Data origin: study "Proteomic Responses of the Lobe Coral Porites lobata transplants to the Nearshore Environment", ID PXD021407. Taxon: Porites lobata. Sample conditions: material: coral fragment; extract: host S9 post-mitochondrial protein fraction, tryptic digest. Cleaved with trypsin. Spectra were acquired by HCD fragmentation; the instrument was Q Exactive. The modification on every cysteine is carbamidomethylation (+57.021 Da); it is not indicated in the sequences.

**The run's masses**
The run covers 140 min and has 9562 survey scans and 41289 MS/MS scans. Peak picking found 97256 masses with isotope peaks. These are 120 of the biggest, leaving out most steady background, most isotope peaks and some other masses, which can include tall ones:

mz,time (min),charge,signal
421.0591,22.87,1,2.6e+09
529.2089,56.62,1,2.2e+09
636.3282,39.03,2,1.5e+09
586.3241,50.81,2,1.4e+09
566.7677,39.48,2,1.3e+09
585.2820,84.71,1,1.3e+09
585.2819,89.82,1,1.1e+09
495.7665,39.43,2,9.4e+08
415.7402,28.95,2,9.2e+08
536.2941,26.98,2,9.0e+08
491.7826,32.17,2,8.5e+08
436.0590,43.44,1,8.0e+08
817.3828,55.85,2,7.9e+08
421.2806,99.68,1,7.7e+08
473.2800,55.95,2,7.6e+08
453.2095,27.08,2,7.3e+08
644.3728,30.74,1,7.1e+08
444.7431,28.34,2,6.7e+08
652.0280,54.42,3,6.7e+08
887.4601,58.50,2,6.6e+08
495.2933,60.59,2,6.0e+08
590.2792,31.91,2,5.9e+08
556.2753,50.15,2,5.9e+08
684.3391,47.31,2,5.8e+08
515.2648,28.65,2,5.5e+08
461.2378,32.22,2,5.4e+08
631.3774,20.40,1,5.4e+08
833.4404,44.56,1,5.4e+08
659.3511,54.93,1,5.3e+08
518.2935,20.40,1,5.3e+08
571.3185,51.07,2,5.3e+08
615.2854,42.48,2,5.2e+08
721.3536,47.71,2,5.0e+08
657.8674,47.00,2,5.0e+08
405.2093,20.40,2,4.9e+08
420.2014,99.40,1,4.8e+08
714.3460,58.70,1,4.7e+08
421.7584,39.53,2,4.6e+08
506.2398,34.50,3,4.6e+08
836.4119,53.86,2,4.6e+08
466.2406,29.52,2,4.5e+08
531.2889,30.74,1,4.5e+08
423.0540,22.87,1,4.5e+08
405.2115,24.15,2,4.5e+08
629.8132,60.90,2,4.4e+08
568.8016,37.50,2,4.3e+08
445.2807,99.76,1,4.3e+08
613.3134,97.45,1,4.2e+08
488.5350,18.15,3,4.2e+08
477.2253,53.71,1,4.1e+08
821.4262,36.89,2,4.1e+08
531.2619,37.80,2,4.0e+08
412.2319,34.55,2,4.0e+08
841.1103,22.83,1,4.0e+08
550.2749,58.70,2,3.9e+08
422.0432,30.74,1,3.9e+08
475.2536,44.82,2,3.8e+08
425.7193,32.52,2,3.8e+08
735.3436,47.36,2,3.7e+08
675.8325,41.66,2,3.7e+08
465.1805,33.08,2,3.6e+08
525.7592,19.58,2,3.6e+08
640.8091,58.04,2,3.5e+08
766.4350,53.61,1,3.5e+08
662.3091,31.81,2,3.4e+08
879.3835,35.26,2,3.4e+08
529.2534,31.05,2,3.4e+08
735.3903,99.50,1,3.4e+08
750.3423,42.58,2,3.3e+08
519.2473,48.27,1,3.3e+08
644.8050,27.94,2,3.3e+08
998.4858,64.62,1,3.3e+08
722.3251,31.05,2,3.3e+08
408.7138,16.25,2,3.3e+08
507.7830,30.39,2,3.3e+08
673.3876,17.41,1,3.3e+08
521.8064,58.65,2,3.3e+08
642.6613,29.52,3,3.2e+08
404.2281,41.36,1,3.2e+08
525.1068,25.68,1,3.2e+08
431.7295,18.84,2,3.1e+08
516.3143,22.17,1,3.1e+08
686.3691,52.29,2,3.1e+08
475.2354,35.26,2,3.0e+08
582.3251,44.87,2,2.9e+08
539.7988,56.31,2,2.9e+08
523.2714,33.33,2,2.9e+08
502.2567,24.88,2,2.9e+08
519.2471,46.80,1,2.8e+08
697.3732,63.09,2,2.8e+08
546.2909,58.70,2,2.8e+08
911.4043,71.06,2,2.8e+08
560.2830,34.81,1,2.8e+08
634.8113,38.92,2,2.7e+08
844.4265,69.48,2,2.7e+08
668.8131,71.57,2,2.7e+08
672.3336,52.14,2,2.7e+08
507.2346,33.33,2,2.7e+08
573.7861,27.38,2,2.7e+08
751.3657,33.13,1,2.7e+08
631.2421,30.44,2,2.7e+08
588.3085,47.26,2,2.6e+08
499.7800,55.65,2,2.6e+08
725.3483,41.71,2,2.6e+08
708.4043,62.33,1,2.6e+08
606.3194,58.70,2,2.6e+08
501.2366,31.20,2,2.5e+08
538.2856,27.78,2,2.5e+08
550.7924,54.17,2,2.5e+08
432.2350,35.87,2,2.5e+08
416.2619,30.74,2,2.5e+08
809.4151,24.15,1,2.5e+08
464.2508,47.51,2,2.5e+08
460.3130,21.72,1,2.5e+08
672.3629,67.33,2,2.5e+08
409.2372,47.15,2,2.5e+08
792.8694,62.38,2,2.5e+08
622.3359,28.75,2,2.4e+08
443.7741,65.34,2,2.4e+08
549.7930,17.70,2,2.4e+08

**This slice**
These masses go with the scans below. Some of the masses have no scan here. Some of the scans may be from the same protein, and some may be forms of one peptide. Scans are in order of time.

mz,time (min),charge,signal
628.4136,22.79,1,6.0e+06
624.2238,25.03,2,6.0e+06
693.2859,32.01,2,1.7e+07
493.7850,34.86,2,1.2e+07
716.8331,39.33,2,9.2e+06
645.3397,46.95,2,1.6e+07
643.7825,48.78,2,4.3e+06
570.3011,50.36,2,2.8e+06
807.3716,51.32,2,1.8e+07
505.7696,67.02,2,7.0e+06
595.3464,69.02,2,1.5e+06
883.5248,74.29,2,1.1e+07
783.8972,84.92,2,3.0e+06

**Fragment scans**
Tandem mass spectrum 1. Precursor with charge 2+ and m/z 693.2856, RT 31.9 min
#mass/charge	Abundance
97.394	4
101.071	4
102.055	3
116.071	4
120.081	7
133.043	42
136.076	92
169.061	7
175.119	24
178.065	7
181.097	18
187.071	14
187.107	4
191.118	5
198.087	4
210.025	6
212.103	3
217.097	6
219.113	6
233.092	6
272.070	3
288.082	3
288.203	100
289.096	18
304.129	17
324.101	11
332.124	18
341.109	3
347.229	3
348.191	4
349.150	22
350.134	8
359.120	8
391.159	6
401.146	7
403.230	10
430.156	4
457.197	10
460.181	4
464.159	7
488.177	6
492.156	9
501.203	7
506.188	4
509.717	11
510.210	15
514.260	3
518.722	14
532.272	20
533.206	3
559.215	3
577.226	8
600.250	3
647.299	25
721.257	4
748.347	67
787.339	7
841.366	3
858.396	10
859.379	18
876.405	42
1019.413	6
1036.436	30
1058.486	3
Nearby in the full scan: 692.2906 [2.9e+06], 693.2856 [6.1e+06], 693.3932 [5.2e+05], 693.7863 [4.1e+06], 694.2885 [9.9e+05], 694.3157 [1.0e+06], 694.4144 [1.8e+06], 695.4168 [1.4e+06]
Explained peaks: y1 +R (175.119), y2 +I (288.203), y3 +D (403.230), y4 +E (532.272), y5 +D (647.299), y6 +T (748.347), y7 +Q (876.405), y8 +C (1036.436), y8++ (518.722), y9++ +Y (600.250), b2 +EG (187.071), b3 +Y (350.134), y4-H2O (514.260), y7-H2O (858.396), y7-NH3 (859.379), y8-NH3 (1019.413), y8-H2O++ (509.717), y8-NH3++ (510.210), b2-H2O (169.061), b3-H2O (332.124), b4-H2O (492.156), b6-H2O (721.257), a1 (102.055), int(CQ) (289.096), int(YC) (324.101), immonium Q (101.071), immonium C(cam) (133.043), immonium Y (136.076)
Best candidate: EGYCQTDEDIR - confident, 99%

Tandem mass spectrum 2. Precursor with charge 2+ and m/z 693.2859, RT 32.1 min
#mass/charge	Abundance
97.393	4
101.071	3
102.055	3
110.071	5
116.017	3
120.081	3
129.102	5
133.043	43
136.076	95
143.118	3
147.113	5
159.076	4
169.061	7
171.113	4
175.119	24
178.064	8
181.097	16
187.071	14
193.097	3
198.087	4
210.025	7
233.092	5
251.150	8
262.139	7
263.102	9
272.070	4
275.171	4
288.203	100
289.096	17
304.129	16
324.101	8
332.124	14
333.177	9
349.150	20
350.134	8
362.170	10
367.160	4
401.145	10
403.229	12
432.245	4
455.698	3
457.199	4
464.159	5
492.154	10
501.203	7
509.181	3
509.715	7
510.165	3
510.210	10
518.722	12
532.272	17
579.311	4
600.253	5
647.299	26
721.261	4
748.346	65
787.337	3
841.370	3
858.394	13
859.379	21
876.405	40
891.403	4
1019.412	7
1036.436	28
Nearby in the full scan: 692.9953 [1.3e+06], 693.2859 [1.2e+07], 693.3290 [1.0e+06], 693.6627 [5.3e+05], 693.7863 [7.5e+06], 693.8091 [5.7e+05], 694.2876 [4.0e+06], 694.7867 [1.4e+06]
Same precursor as scan 1 and at about the same time. Recurring here: that scan's y3, y4, y5, y6, y7, y8, y8++ and y9++.
Explained peaks: y1 +R (175.119), y2 +I (288.203), y3 +D (403.229), y4 +E (532.272), y5 +D (647.299), y6 +T (748.346), y7 +Q (876.405), y8 +C (1036.436), y8++ (518.722), y9++ +Y (600.253), b2 +EG (187.071), b3 +Y (350.134), b4 +C (510.165), y7-H2O (858.394), y7-NH3 (859.379), y8-NH3 (1019.412), y8-H2O++ (509.715), y8-NH3++ (510.210), b2-H2O (169.061), b3-H2O (332.124), b4-H2O (492.154), b6-H2O (721.261), a1 (102.055), a2 (159.076), int(CQ) (289.096), int(YC) (324.101), int(GYCQ) (509.181), immonium Q (101.071), immonium C(cam) (133.043), immonium Y (136.076)
Best candidate: EGYCQTDEDIR - confident, 99%

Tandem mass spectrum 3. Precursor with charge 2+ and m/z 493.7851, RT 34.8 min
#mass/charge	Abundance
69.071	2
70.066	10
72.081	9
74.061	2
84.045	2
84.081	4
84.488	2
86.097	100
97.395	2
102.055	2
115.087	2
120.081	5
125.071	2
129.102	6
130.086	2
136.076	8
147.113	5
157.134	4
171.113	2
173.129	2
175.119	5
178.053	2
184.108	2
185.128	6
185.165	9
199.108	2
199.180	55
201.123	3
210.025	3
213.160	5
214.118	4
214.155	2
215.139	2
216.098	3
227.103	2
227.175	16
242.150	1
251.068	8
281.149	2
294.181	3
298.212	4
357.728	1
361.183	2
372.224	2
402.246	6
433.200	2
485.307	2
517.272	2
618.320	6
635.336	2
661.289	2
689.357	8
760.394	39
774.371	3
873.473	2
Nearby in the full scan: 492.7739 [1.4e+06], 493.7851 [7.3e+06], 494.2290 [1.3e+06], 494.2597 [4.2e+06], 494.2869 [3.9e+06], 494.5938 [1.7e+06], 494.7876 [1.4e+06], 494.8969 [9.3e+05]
Explained peaks: y1 +R (175.119), y3 +NI (402.246), y4 +D (517.272), y5 +T (618.320), y6 +A (689.357), y7 +A (760.394), y8 +I (873.473), b2 +II (227.175), b3 +A (298.212), a2 (199.180), int(IA-CO) (157.134), int(IA) (185.128), immonium T (74.061), immonium L/I (86.097)
Best candidate: IIAATDNIR - confident, 99%

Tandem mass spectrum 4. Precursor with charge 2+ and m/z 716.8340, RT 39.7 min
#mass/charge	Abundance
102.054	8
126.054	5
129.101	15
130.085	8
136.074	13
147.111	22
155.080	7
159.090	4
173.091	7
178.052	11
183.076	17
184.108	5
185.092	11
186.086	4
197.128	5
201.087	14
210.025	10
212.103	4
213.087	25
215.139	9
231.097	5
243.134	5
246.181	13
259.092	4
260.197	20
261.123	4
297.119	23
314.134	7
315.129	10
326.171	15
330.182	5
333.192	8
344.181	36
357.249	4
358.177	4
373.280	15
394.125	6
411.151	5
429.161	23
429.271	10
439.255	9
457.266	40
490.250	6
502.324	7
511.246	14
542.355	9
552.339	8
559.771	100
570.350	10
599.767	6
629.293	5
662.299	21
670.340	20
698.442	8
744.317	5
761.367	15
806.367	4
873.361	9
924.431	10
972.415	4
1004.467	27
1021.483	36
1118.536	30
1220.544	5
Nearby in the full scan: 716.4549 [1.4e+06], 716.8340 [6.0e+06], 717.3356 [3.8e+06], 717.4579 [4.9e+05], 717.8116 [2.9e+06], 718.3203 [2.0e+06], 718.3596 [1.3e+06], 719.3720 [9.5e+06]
Explained peaks: y1 +K (147.111), y2 +V (246.181), y4 +DE (490.250), y6 +GD (662.299), y7 +V (761.367), y8 +Y (924.431), y9 +P (1021.483), y9++ (511.246), y10 +P (1118.536), y10++ (559.771), b2 +EA (201.087), b3 +N (315.129), y1-H2O (129.101), y1-NH3 (130.085), b2-H2O (183.076), b3-H2O (297.119), a1 (102.054), a2 (173.091), int(NP-CO) (184.108), int(AN) (186.086), int(NP) (212.103), int(PY) (261.123), int(PPY) (358.177), int(PPYVGD) (629.293), immonium Y (136.074)
Best candidate: EANPPYVGDDEVK - confident, 99%

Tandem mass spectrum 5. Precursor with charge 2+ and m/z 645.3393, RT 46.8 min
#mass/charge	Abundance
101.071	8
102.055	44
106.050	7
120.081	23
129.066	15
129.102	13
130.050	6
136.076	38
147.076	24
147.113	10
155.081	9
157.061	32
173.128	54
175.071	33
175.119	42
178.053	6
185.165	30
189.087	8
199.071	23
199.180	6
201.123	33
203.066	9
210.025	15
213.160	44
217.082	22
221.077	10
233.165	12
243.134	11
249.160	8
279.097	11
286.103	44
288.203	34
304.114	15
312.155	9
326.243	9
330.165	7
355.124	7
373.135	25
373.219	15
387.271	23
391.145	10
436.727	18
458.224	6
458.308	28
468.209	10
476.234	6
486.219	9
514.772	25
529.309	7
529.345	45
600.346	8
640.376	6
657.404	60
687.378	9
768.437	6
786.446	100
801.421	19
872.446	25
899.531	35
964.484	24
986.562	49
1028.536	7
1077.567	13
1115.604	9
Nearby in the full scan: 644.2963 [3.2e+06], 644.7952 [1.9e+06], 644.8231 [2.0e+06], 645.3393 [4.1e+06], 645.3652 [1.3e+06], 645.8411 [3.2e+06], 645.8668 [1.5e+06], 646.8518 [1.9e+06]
Explained peaks: y1 +R (175.119), y2 +L (288.203), y3 +V (387.271), y4 +A (458.308), y5 +A (529.345), y6 +Q (657.404), y7 +E (786.446), y8 +L (899.531), y9 +S (986.562), y10 +E (1115.604), b2 +SS (175.071), b3 +E (304.114), b4 +S (391.145), y6-NH3 (640.376), y7-H2O (768.437), b2-H2O (157.061), b3-H2O (286.103), b4-H2O (373.135), b5-H2O (486.219), a2 (147.076), int(SL-CO) (173.128), int(VL-CO) (185.165), int(SE-CO) (189.087), int(SE-H2O) (199.071), int(SL) (201.123), int(VL) (213.160), int(SE) (217.082), int(LE) (243.134), int(ESL-H2O) (312.155), int(ESL) (330.165), int(SLEQ) (458.224), immonium Q (101.071), immonium E (102.055)
Best candidate: SSESLEQAAVLR - confident, 99%

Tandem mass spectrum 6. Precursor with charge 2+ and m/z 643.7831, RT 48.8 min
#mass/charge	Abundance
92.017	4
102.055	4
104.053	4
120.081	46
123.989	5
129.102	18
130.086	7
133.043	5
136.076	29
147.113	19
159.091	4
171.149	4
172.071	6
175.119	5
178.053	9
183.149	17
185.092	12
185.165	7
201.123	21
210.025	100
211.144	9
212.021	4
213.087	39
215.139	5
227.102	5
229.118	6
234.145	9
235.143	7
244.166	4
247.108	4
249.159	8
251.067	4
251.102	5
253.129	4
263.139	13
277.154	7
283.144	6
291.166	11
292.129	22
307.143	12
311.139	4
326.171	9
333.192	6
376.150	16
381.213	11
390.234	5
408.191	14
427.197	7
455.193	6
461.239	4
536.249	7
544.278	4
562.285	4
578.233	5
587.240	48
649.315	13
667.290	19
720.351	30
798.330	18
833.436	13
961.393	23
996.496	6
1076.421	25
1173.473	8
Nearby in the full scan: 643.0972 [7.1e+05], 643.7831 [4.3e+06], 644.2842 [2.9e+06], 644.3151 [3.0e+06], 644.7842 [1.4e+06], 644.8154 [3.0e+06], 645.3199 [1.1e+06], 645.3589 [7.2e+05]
Explained peaks: y1 +K (147.113), y2 +C (307.143), y3 +T (408.191), y4 +Q (536.249), y5 +M (667.290), y6 +M (798.330), y7 +Y (961.393), y8 +D (1076.421), y9 +P (1173.473), y9++ (587.240), b2 +LP (211.144), b3 +D (326.171), y1-H2O (129.102), y1-NH3 (130.086), y9-H2O++ (578.233), a2 (183.149), int(PDY) (376.150), immonium M (104.053), immonium C(cam) (133.043), immonium Y (136.076)
Best candidate: LPDYMMQTCK - confident, 99%

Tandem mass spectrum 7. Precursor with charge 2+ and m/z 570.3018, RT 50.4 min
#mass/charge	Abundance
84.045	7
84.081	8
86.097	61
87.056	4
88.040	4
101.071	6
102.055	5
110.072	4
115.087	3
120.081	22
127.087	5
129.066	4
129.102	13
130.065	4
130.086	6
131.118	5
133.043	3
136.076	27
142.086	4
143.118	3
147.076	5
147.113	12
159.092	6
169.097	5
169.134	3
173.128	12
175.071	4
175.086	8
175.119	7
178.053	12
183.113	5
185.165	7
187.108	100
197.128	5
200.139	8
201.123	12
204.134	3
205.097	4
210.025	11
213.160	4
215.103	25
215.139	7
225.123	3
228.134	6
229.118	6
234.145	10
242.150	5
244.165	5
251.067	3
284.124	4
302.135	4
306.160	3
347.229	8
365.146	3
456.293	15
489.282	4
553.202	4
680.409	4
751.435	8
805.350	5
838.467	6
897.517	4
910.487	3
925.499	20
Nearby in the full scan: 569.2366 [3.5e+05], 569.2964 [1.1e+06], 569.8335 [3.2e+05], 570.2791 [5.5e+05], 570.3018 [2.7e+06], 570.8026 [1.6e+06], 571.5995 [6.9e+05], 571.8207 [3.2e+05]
Explained peaks: y1 +K (147.113), y2 +S (234.145), y3 +I (347.229), y7 (751.435), y8 +S (838.467), y9 +S (925.499), b2 +DV (215.103), b3 +S (302.135), y1-H2O (129.102), y1-NH3 (130.086), b3-H2O (284.124), a1 (88.040), a2 (187.108), int(SS-CO) (147.076), int(TV-CO) (173.128), int(SS) (175.071), int(TV-H2O) (183.113), int(VI-CO) (185.165), int(TV) (201.123), int(GF) (205.097), int(VI) (213.160), immonium K-NH3 (84.081), immonium L/I (86.097), immonium F (120.081)
Best candidate: DVSSGFTVISK - confident, 99%

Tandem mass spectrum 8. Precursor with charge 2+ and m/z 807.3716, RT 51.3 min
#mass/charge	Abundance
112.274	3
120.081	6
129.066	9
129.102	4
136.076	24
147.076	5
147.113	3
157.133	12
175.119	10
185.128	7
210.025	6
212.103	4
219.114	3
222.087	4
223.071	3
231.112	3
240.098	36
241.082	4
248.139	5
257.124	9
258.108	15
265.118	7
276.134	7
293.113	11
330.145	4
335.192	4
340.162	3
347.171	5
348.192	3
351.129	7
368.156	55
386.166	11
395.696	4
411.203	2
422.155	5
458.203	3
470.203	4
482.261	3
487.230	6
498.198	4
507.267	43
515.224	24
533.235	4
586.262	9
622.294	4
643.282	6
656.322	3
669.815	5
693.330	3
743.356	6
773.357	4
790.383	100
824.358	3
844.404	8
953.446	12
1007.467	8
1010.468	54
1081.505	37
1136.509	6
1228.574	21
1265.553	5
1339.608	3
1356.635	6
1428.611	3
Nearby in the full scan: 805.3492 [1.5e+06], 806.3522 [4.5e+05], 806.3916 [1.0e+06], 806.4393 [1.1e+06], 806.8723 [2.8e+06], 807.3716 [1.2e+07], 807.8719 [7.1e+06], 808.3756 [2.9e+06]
Explained peaks: y1 +R (175.119), y4 +GFQ (507.267), y5 +D (622.294), y6 +A (693.330), y7 +P (790.383), y7++ (395.696), y8 +Y (953.446), y9 +G (1010.468), y10 +A (1081.505), y11 +F (1228.574), y12 +Q (1356.635), b2 +EQ (258.108), b3 +Q (386.166), b4 +F (533.235), b7 +AGY (824.358), y7-NH3 (773.357), y12-NH3 (1339.608), y12-H2O++ (669.815), b2-H2O (240.098), b2-NH3 (241.082), b3-H2O (368.156), b4-H2O (515.224), b5-H2O (586.262), b6-H2O (643.282), int(AG) (129.066), int(FA) (219.114), int(QF-CO) (248.139), int(QQ) (257.124), int(QF) (276.134), int(QFA) (347.171), immonium F (120.081), immonium Y (136.076)
Best candidate: EQQFAGYPADGFQR - confident, 99%

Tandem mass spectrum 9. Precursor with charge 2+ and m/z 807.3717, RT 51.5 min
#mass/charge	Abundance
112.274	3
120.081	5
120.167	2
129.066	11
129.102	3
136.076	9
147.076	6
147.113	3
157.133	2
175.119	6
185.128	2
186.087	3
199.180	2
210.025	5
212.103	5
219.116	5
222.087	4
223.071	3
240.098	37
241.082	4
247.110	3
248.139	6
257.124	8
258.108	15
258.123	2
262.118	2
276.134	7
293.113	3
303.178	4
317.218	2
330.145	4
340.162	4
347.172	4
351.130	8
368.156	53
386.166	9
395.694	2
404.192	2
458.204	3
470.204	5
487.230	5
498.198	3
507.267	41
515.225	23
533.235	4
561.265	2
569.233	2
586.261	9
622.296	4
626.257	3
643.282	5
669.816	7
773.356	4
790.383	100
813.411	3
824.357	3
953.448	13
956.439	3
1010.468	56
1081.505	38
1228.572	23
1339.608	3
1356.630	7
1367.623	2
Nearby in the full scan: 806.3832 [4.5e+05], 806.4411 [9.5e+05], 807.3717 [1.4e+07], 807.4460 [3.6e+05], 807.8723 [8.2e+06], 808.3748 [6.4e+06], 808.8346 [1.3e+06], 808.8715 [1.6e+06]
The same precursor as scan 8 and at about the same time. The peaks in common include that scan's y5, y7, y7++, y8, y9, y10, y11 and y12.
Explained peaks: y1 +R (175.119), y2 +Q (303.178), y4 +GF (507.267), y5 +D (622.296), y7 +PA (790.383), y7++ (395.694), y8 +Y (953.448), y9 +G (1010.468), y10 +A (1081.505), y11 +F (1228.572), y12 +Q (1356.630), b2 +EQ (258.108), b3 +Q (386.166), b4 +F (533.235), b7 +AGY (824.357), y7-NH3 (773.356), y12-NH3 (1339.608), y12-H2O++ (669.816), b2-H2O (240.098), b2-NH3 (241.082), b3-H2O (368.156), b4-H2O (515.225), b5-H2O (586.261), b6-H2O (643.282), int(AG) (129.066), int(QF-CO) (248.139), int(QQ) (257.124), int(QF) (276.134), int(QFA) (347.172), int(QQF) (404.192), immonium F (120.081), immonium Y (136.076)
Best candidate: EQQFAGYPADGFQR - confident, 99%

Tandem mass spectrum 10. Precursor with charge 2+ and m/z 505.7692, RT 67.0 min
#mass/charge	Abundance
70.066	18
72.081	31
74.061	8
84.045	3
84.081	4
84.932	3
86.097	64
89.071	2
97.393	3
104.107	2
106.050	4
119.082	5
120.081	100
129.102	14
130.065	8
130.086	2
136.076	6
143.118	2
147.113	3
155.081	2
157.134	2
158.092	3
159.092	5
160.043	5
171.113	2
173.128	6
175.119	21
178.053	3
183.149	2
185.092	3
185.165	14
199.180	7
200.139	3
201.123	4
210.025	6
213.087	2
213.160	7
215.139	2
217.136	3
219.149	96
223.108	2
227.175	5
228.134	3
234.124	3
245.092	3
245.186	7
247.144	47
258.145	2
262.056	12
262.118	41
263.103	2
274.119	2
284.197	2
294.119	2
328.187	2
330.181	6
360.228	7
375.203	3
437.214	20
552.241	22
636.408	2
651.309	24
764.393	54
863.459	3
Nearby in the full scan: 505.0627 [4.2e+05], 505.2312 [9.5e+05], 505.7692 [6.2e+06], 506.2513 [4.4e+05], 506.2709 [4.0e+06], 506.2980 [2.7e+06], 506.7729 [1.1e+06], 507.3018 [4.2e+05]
Explained peaks: y1 +R (175.119), y3 +FD (437.214), y4 +D (552.241), y5 +V (651.309), y6 +L (764.393), y7 +V (863.459), b2 +FV (247.144), b3 +L (360.228), y1-NH3 (158.092), a2 (219.149), int(VL-CO) (185.165), int(VL) (213.160), int(DF) (263.103), int(LVD) (328.187), immonium V (72.081), immonium L/I (86.097), immonium F (120.081)
Best candidate: FVLVDFDR - confident, 99%

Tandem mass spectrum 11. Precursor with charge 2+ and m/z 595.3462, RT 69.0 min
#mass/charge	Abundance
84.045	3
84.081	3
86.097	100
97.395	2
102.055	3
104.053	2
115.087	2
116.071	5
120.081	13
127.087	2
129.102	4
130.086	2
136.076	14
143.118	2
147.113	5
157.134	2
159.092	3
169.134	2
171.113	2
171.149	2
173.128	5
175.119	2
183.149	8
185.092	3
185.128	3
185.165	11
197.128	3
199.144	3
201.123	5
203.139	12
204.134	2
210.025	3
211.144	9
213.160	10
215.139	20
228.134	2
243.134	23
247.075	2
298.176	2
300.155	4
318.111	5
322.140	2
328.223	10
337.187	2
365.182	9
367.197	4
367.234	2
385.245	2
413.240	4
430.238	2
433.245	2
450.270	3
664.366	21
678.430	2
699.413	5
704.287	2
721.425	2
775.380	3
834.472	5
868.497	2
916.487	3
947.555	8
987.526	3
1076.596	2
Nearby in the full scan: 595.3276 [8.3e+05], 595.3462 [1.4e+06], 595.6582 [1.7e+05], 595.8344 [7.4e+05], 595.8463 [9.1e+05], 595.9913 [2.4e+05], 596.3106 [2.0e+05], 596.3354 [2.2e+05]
Explained peaks: y1 +K (147.113), y2 +G (204.134), y3 +Y (367.197), y6 +PSL (664.366), y8 +GI (834.472), y9 +L (947.555), y10 +E (1076.596), b2 +IE (243.134), b4 +LG (413.240), y1-H2O (129.102), y1-NH3 (130.086), a2 (215.139), a3 (328.223), a4 (385.245), int(LG-CO) (143.118), int(LG) (171.113), int(SL-CO) (173.128), int(IP-CO) (183.149), int(PS) (185.092), int(SL) (201.123), int(IP) (211.144), int(IPS) (298.176), int(ELG) (300.155), immonium E-H2O (84.045), immonium K-NH3 (84.081), immonium L/I (86.097), immonium E (102.055), immonium Y (136.076)
Best candidate: IELGIPSLYGK - confident, 99%

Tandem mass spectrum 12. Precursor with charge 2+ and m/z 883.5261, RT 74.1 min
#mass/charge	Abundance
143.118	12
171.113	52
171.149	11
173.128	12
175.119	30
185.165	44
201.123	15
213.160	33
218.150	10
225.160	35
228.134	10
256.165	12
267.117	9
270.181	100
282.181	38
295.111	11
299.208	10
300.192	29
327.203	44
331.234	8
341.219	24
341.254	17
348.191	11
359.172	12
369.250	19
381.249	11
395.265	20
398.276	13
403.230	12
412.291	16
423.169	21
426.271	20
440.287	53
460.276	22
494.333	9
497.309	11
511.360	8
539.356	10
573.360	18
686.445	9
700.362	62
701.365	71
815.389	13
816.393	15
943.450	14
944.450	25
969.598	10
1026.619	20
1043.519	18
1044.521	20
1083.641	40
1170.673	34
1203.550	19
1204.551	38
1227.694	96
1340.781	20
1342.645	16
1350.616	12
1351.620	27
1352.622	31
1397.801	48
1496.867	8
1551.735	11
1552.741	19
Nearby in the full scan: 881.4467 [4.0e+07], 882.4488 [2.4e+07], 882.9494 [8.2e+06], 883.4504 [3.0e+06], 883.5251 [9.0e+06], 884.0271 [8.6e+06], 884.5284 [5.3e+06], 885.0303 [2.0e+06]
Explained peaks: y2 +AK (218.150), y3 +L (331.234), y4 +E (460.276), y5 +I (573.360), y6 +I (686.445), y9 +SPV (969.598), y10 +G (1026.619), y11 +G (1083.641), y12 +S (1170.673), y13 +G (1227.694), y14 +L (1340.781), y15 +G (1397.801), y16 +V (1496.867), b2 +VA (171.113), b3 +V (270.181), b4 +V (369.250), b5 +G (426.271), b6 +L (539.356), y2-NH3 (201.123), a2 (143.118), a4 (341.254), a5 (398.276), a6 (511.360), int(GLG) (228.134), int(VVG) (256.165), int(AVVG) (327.203)
Best candidate: VAVVGLGSGGSPVIIELAK - confident, 99%

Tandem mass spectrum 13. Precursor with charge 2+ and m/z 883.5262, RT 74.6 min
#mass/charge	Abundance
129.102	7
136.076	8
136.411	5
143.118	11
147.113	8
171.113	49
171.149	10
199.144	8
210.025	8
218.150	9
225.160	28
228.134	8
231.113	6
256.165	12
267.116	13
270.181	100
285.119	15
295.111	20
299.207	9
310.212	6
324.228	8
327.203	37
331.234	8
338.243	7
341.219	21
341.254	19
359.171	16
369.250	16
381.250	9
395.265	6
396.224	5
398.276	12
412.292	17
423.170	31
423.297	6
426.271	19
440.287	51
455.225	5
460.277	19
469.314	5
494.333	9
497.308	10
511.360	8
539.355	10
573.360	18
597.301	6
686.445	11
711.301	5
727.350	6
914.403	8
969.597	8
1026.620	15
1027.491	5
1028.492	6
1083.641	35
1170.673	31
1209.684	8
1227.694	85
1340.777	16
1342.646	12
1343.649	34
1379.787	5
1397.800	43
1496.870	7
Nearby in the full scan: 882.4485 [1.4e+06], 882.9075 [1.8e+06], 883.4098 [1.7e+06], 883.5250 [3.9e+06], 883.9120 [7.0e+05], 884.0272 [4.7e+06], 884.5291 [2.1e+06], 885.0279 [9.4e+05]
The same precursor as scan 12 and at about the same time. Recurring here: that scan's y9, y10, y11, y12, y13, y14, y15 and y16.
Explained peaks: y1 +K (147.113), y2 +A (218.150), y3 +L (331.234), y4 +E (460.277), y5 +I (573.360), y6 +I (686.445), y9 +SPV (969.597), y10 +G (1026.620), y11 +G (1083.641), y12 +S (1170.673), y13 +G (1227.694), y14 +L (1340.777), y15 +G (1397.800), y16 +V (1496.870), b2 +VA (171.113), b3 +V (270.181), b4 +V (369.250), b5 +G (426.271), b6 +L (539.355), y1-H2O (129.102), y13-H2O (1209.684), y15-H2O (1379.787), a2 (143.118), a4 (341.254), a5 (398.276), a6 (511.360), int(VV-CO) (171.149), int(VV) (199.144), int(GLG) (228.134), int(VVG) (256.165), int(PVI) (310.212), int(AVVG) (327.203), int(PVII) (423.297)
Best candidate: VAVVGLGSGGSPVIIELAK - confident, 99%

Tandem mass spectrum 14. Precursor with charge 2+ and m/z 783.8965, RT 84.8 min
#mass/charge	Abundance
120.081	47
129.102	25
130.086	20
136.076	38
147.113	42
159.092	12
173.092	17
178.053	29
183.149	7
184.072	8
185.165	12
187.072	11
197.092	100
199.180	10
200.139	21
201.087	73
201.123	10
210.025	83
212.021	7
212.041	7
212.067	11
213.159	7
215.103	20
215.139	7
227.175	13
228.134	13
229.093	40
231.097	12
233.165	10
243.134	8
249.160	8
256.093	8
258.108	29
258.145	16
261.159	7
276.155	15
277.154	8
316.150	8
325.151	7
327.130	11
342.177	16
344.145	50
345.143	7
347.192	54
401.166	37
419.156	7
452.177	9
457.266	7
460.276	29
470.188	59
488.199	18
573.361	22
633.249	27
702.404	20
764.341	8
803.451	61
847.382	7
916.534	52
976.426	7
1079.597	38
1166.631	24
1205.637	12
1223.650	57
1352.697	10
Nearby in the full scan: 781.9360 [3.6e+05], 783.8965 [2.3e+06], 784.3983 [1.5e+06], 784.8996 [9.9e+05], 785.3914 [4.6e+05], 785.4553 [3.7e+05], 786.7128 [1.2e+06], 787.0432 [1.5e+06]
Explained peaks: y1 +K (147.113), y2 +E (276.155), y3 +A (347.192), y4 +L (460.276), y5 +L (573.361), y6 +E (702.404), y7 +T (803.451), y8 +L (916.534), y9 +Y (1079.597), y10 +S (1166.631), y11 +G (1223.650), y12 +E (1352.697), b2 +[Acetyl]-TA (215.103), b3 +E (344.145), b4 +G (401.166), b5 +S (488.199), b7 +YL (764.341), y1-H2O (129.102), y1-NH3 (130.086), y2-H2O (258.145), y11-H2O (1205.637), b2-H2O (197.092), b5-H2O (470.188), b6-H2O (633.249), b8-H2O (847.382), b9-H2O (976.426), a3 (316.150), int(AE-CO) (173.092), int(EG) (187.072), int(LL-CO) (199.180), int(AE) (201.087), int(LT) (215.139), int(LL) (227.175), int(TE) (231.097), int(EL) (243.134), int(YL-CO) (249.160), int(AEG) (258.108), int(YL) (277.154), int(AEGS) (345.143), int(LTEL) (457.266), immonium Y (136.076)
Best candidate: [Acetyl]-TAEGSYLTELLAEK - confident, 99%

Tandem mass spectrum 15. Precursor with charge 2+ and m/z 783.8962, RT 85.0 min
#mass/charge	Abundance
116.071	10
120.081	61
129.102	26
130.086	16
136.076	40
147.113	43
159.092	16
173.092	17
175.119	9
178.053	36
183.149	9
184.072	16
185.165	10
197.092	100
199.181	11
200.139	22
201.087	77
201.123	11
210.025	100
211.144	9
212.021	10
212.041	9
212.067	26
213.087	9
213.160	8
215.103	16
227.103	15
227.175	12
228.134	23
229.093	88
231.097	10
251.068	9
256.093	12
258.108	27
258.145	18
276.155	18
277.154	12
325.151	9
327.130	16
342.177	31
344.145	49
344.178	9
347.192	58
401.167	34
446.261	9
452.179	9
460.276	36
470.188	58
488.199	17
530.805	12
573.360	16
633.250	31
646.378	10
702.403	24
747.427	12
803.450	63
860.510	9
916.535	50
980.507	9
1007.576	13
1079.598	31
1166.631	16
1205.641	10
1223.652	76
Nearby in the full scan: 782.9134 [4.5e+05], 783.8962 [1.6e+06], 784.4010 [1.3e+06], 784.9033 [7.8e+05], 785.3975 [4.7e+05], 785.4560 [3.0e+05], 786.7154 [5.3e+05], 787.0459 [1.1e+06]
The same precursor as scan 14 and at about the same time. Recurring here: that scan's y4, y5, y6, y7, y8, y9, y10 and y11.
Explained peaks: y1 +K (147.113), y2 +E (276.155), y3 +A (347.192), y4 +L (460.276), y5 +L (573.360), y6 +E (702.403), y7 +T (803.450), y8 +L (916.535), y9 +Y (1079.598), y10 +S (1166.631), y11 +G (1223.652), b2 +[Acetyl]-TA (215.103), b3 +E (344.145), b4 +G (401.167), b5 +S (488.199), y1-H2O (129.102), y1-NH3 (130.086), y2-H2O (258.145), y11-H2O (1205.641), b2-H2O (197.092), b5-H2O (470.188), b6-H2O (633.250), a1 (116.071), int(AE-CO) (173.092), int(LL-CO) (199.181), int(AE) (201.087), int(TE-H2O) (213.087), int(LL) (227.175), int(TE) (231.097), int(AEG) (258.108), int(YL) (277.154), immonium Y (136.076)
Best candidate: [Acetyl]-TAEGSYLTELLAEK - confident, 99%
Probably mixed in: NNISEFLTSIDLAK [z=2] - b2 (229.093), b3 (342.177), y4 (446.261), y6 (646.378), y7 (747.427), y8 (860.510), y9 (1007.576)

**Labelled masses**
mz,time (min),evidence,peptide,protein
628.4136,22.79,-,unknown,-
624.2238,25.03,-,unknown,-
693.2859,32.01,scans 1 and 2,EGYCQTDEDIR,ShKT domain-containing protein (A0ABN8PXK9)
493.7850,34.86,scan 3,IIAATDNIR,THIF-type NAD/FAD binding fold domain-containing protein (A0ABN8P2C7)
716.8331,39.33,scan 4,EANPPYVGDDEVK,THIF-type NAD/FAD binding fold domain-containing protein (A0ABN8P2C7)
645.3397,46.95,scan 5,SSESLEQAAVLR,THIF-type NAD/FAD binding fold domain-containing protein (A0ABN8P2C7)
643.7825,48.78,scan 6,LPDYMMQTCK,ShKT domain-containing protein (A0ABN8PXK9)
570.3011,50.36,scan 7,DVSSGFTVISK,"Homogentisate 1,2-dioxygenase (A0ABN8MP15)"
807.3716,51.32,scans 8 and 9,EQQFAGYPADGFQR,THIF-type NAD/FAD binding fold domain-containing protein (A0ABN8P2C7)
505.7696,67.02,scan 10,FVLVDFDR,THIF-type NAD/FAD binding fold domain-containing protein (A0ABN8P2C7)
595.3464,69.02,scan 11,IELGIPSLYGK,THIF-type NAD/FAD binding fold domain-containing protein (A0ABN8P2C7)
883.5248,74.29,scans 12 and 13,VAVVGLGSGGSPVIIELAK,THIF-type NAD/FAD binding fold domain-containing protein (A0ABN8P2C7)
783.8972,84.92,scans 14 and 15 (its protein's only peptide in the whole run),[Acetyl]-TAEGSYLTELLAEK,K Homology domain-containing protein (A0ABN8R9L4) (rests on one peptide)

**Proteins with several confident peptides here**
- Scans 1, 2 and 6: 2 peptides of ShKT domain-containing protein (PLOB_00047348, A0ABN8PXK9). These scans cover residues 135-144 and 169-179 of its 419 residues.
- Scans 3, 4, 5, 8, 9, 10, 11, 12 and 13: 7 peptides of THIF-type NAD/FAD binding fold domain-containing protein (PLOB_00035048, A0ABN8P2C7). These scans cover residues 586-597, 622-640, 646-653, 713-721, 731-741, 786-798 and 851-864 of its 1502 residues.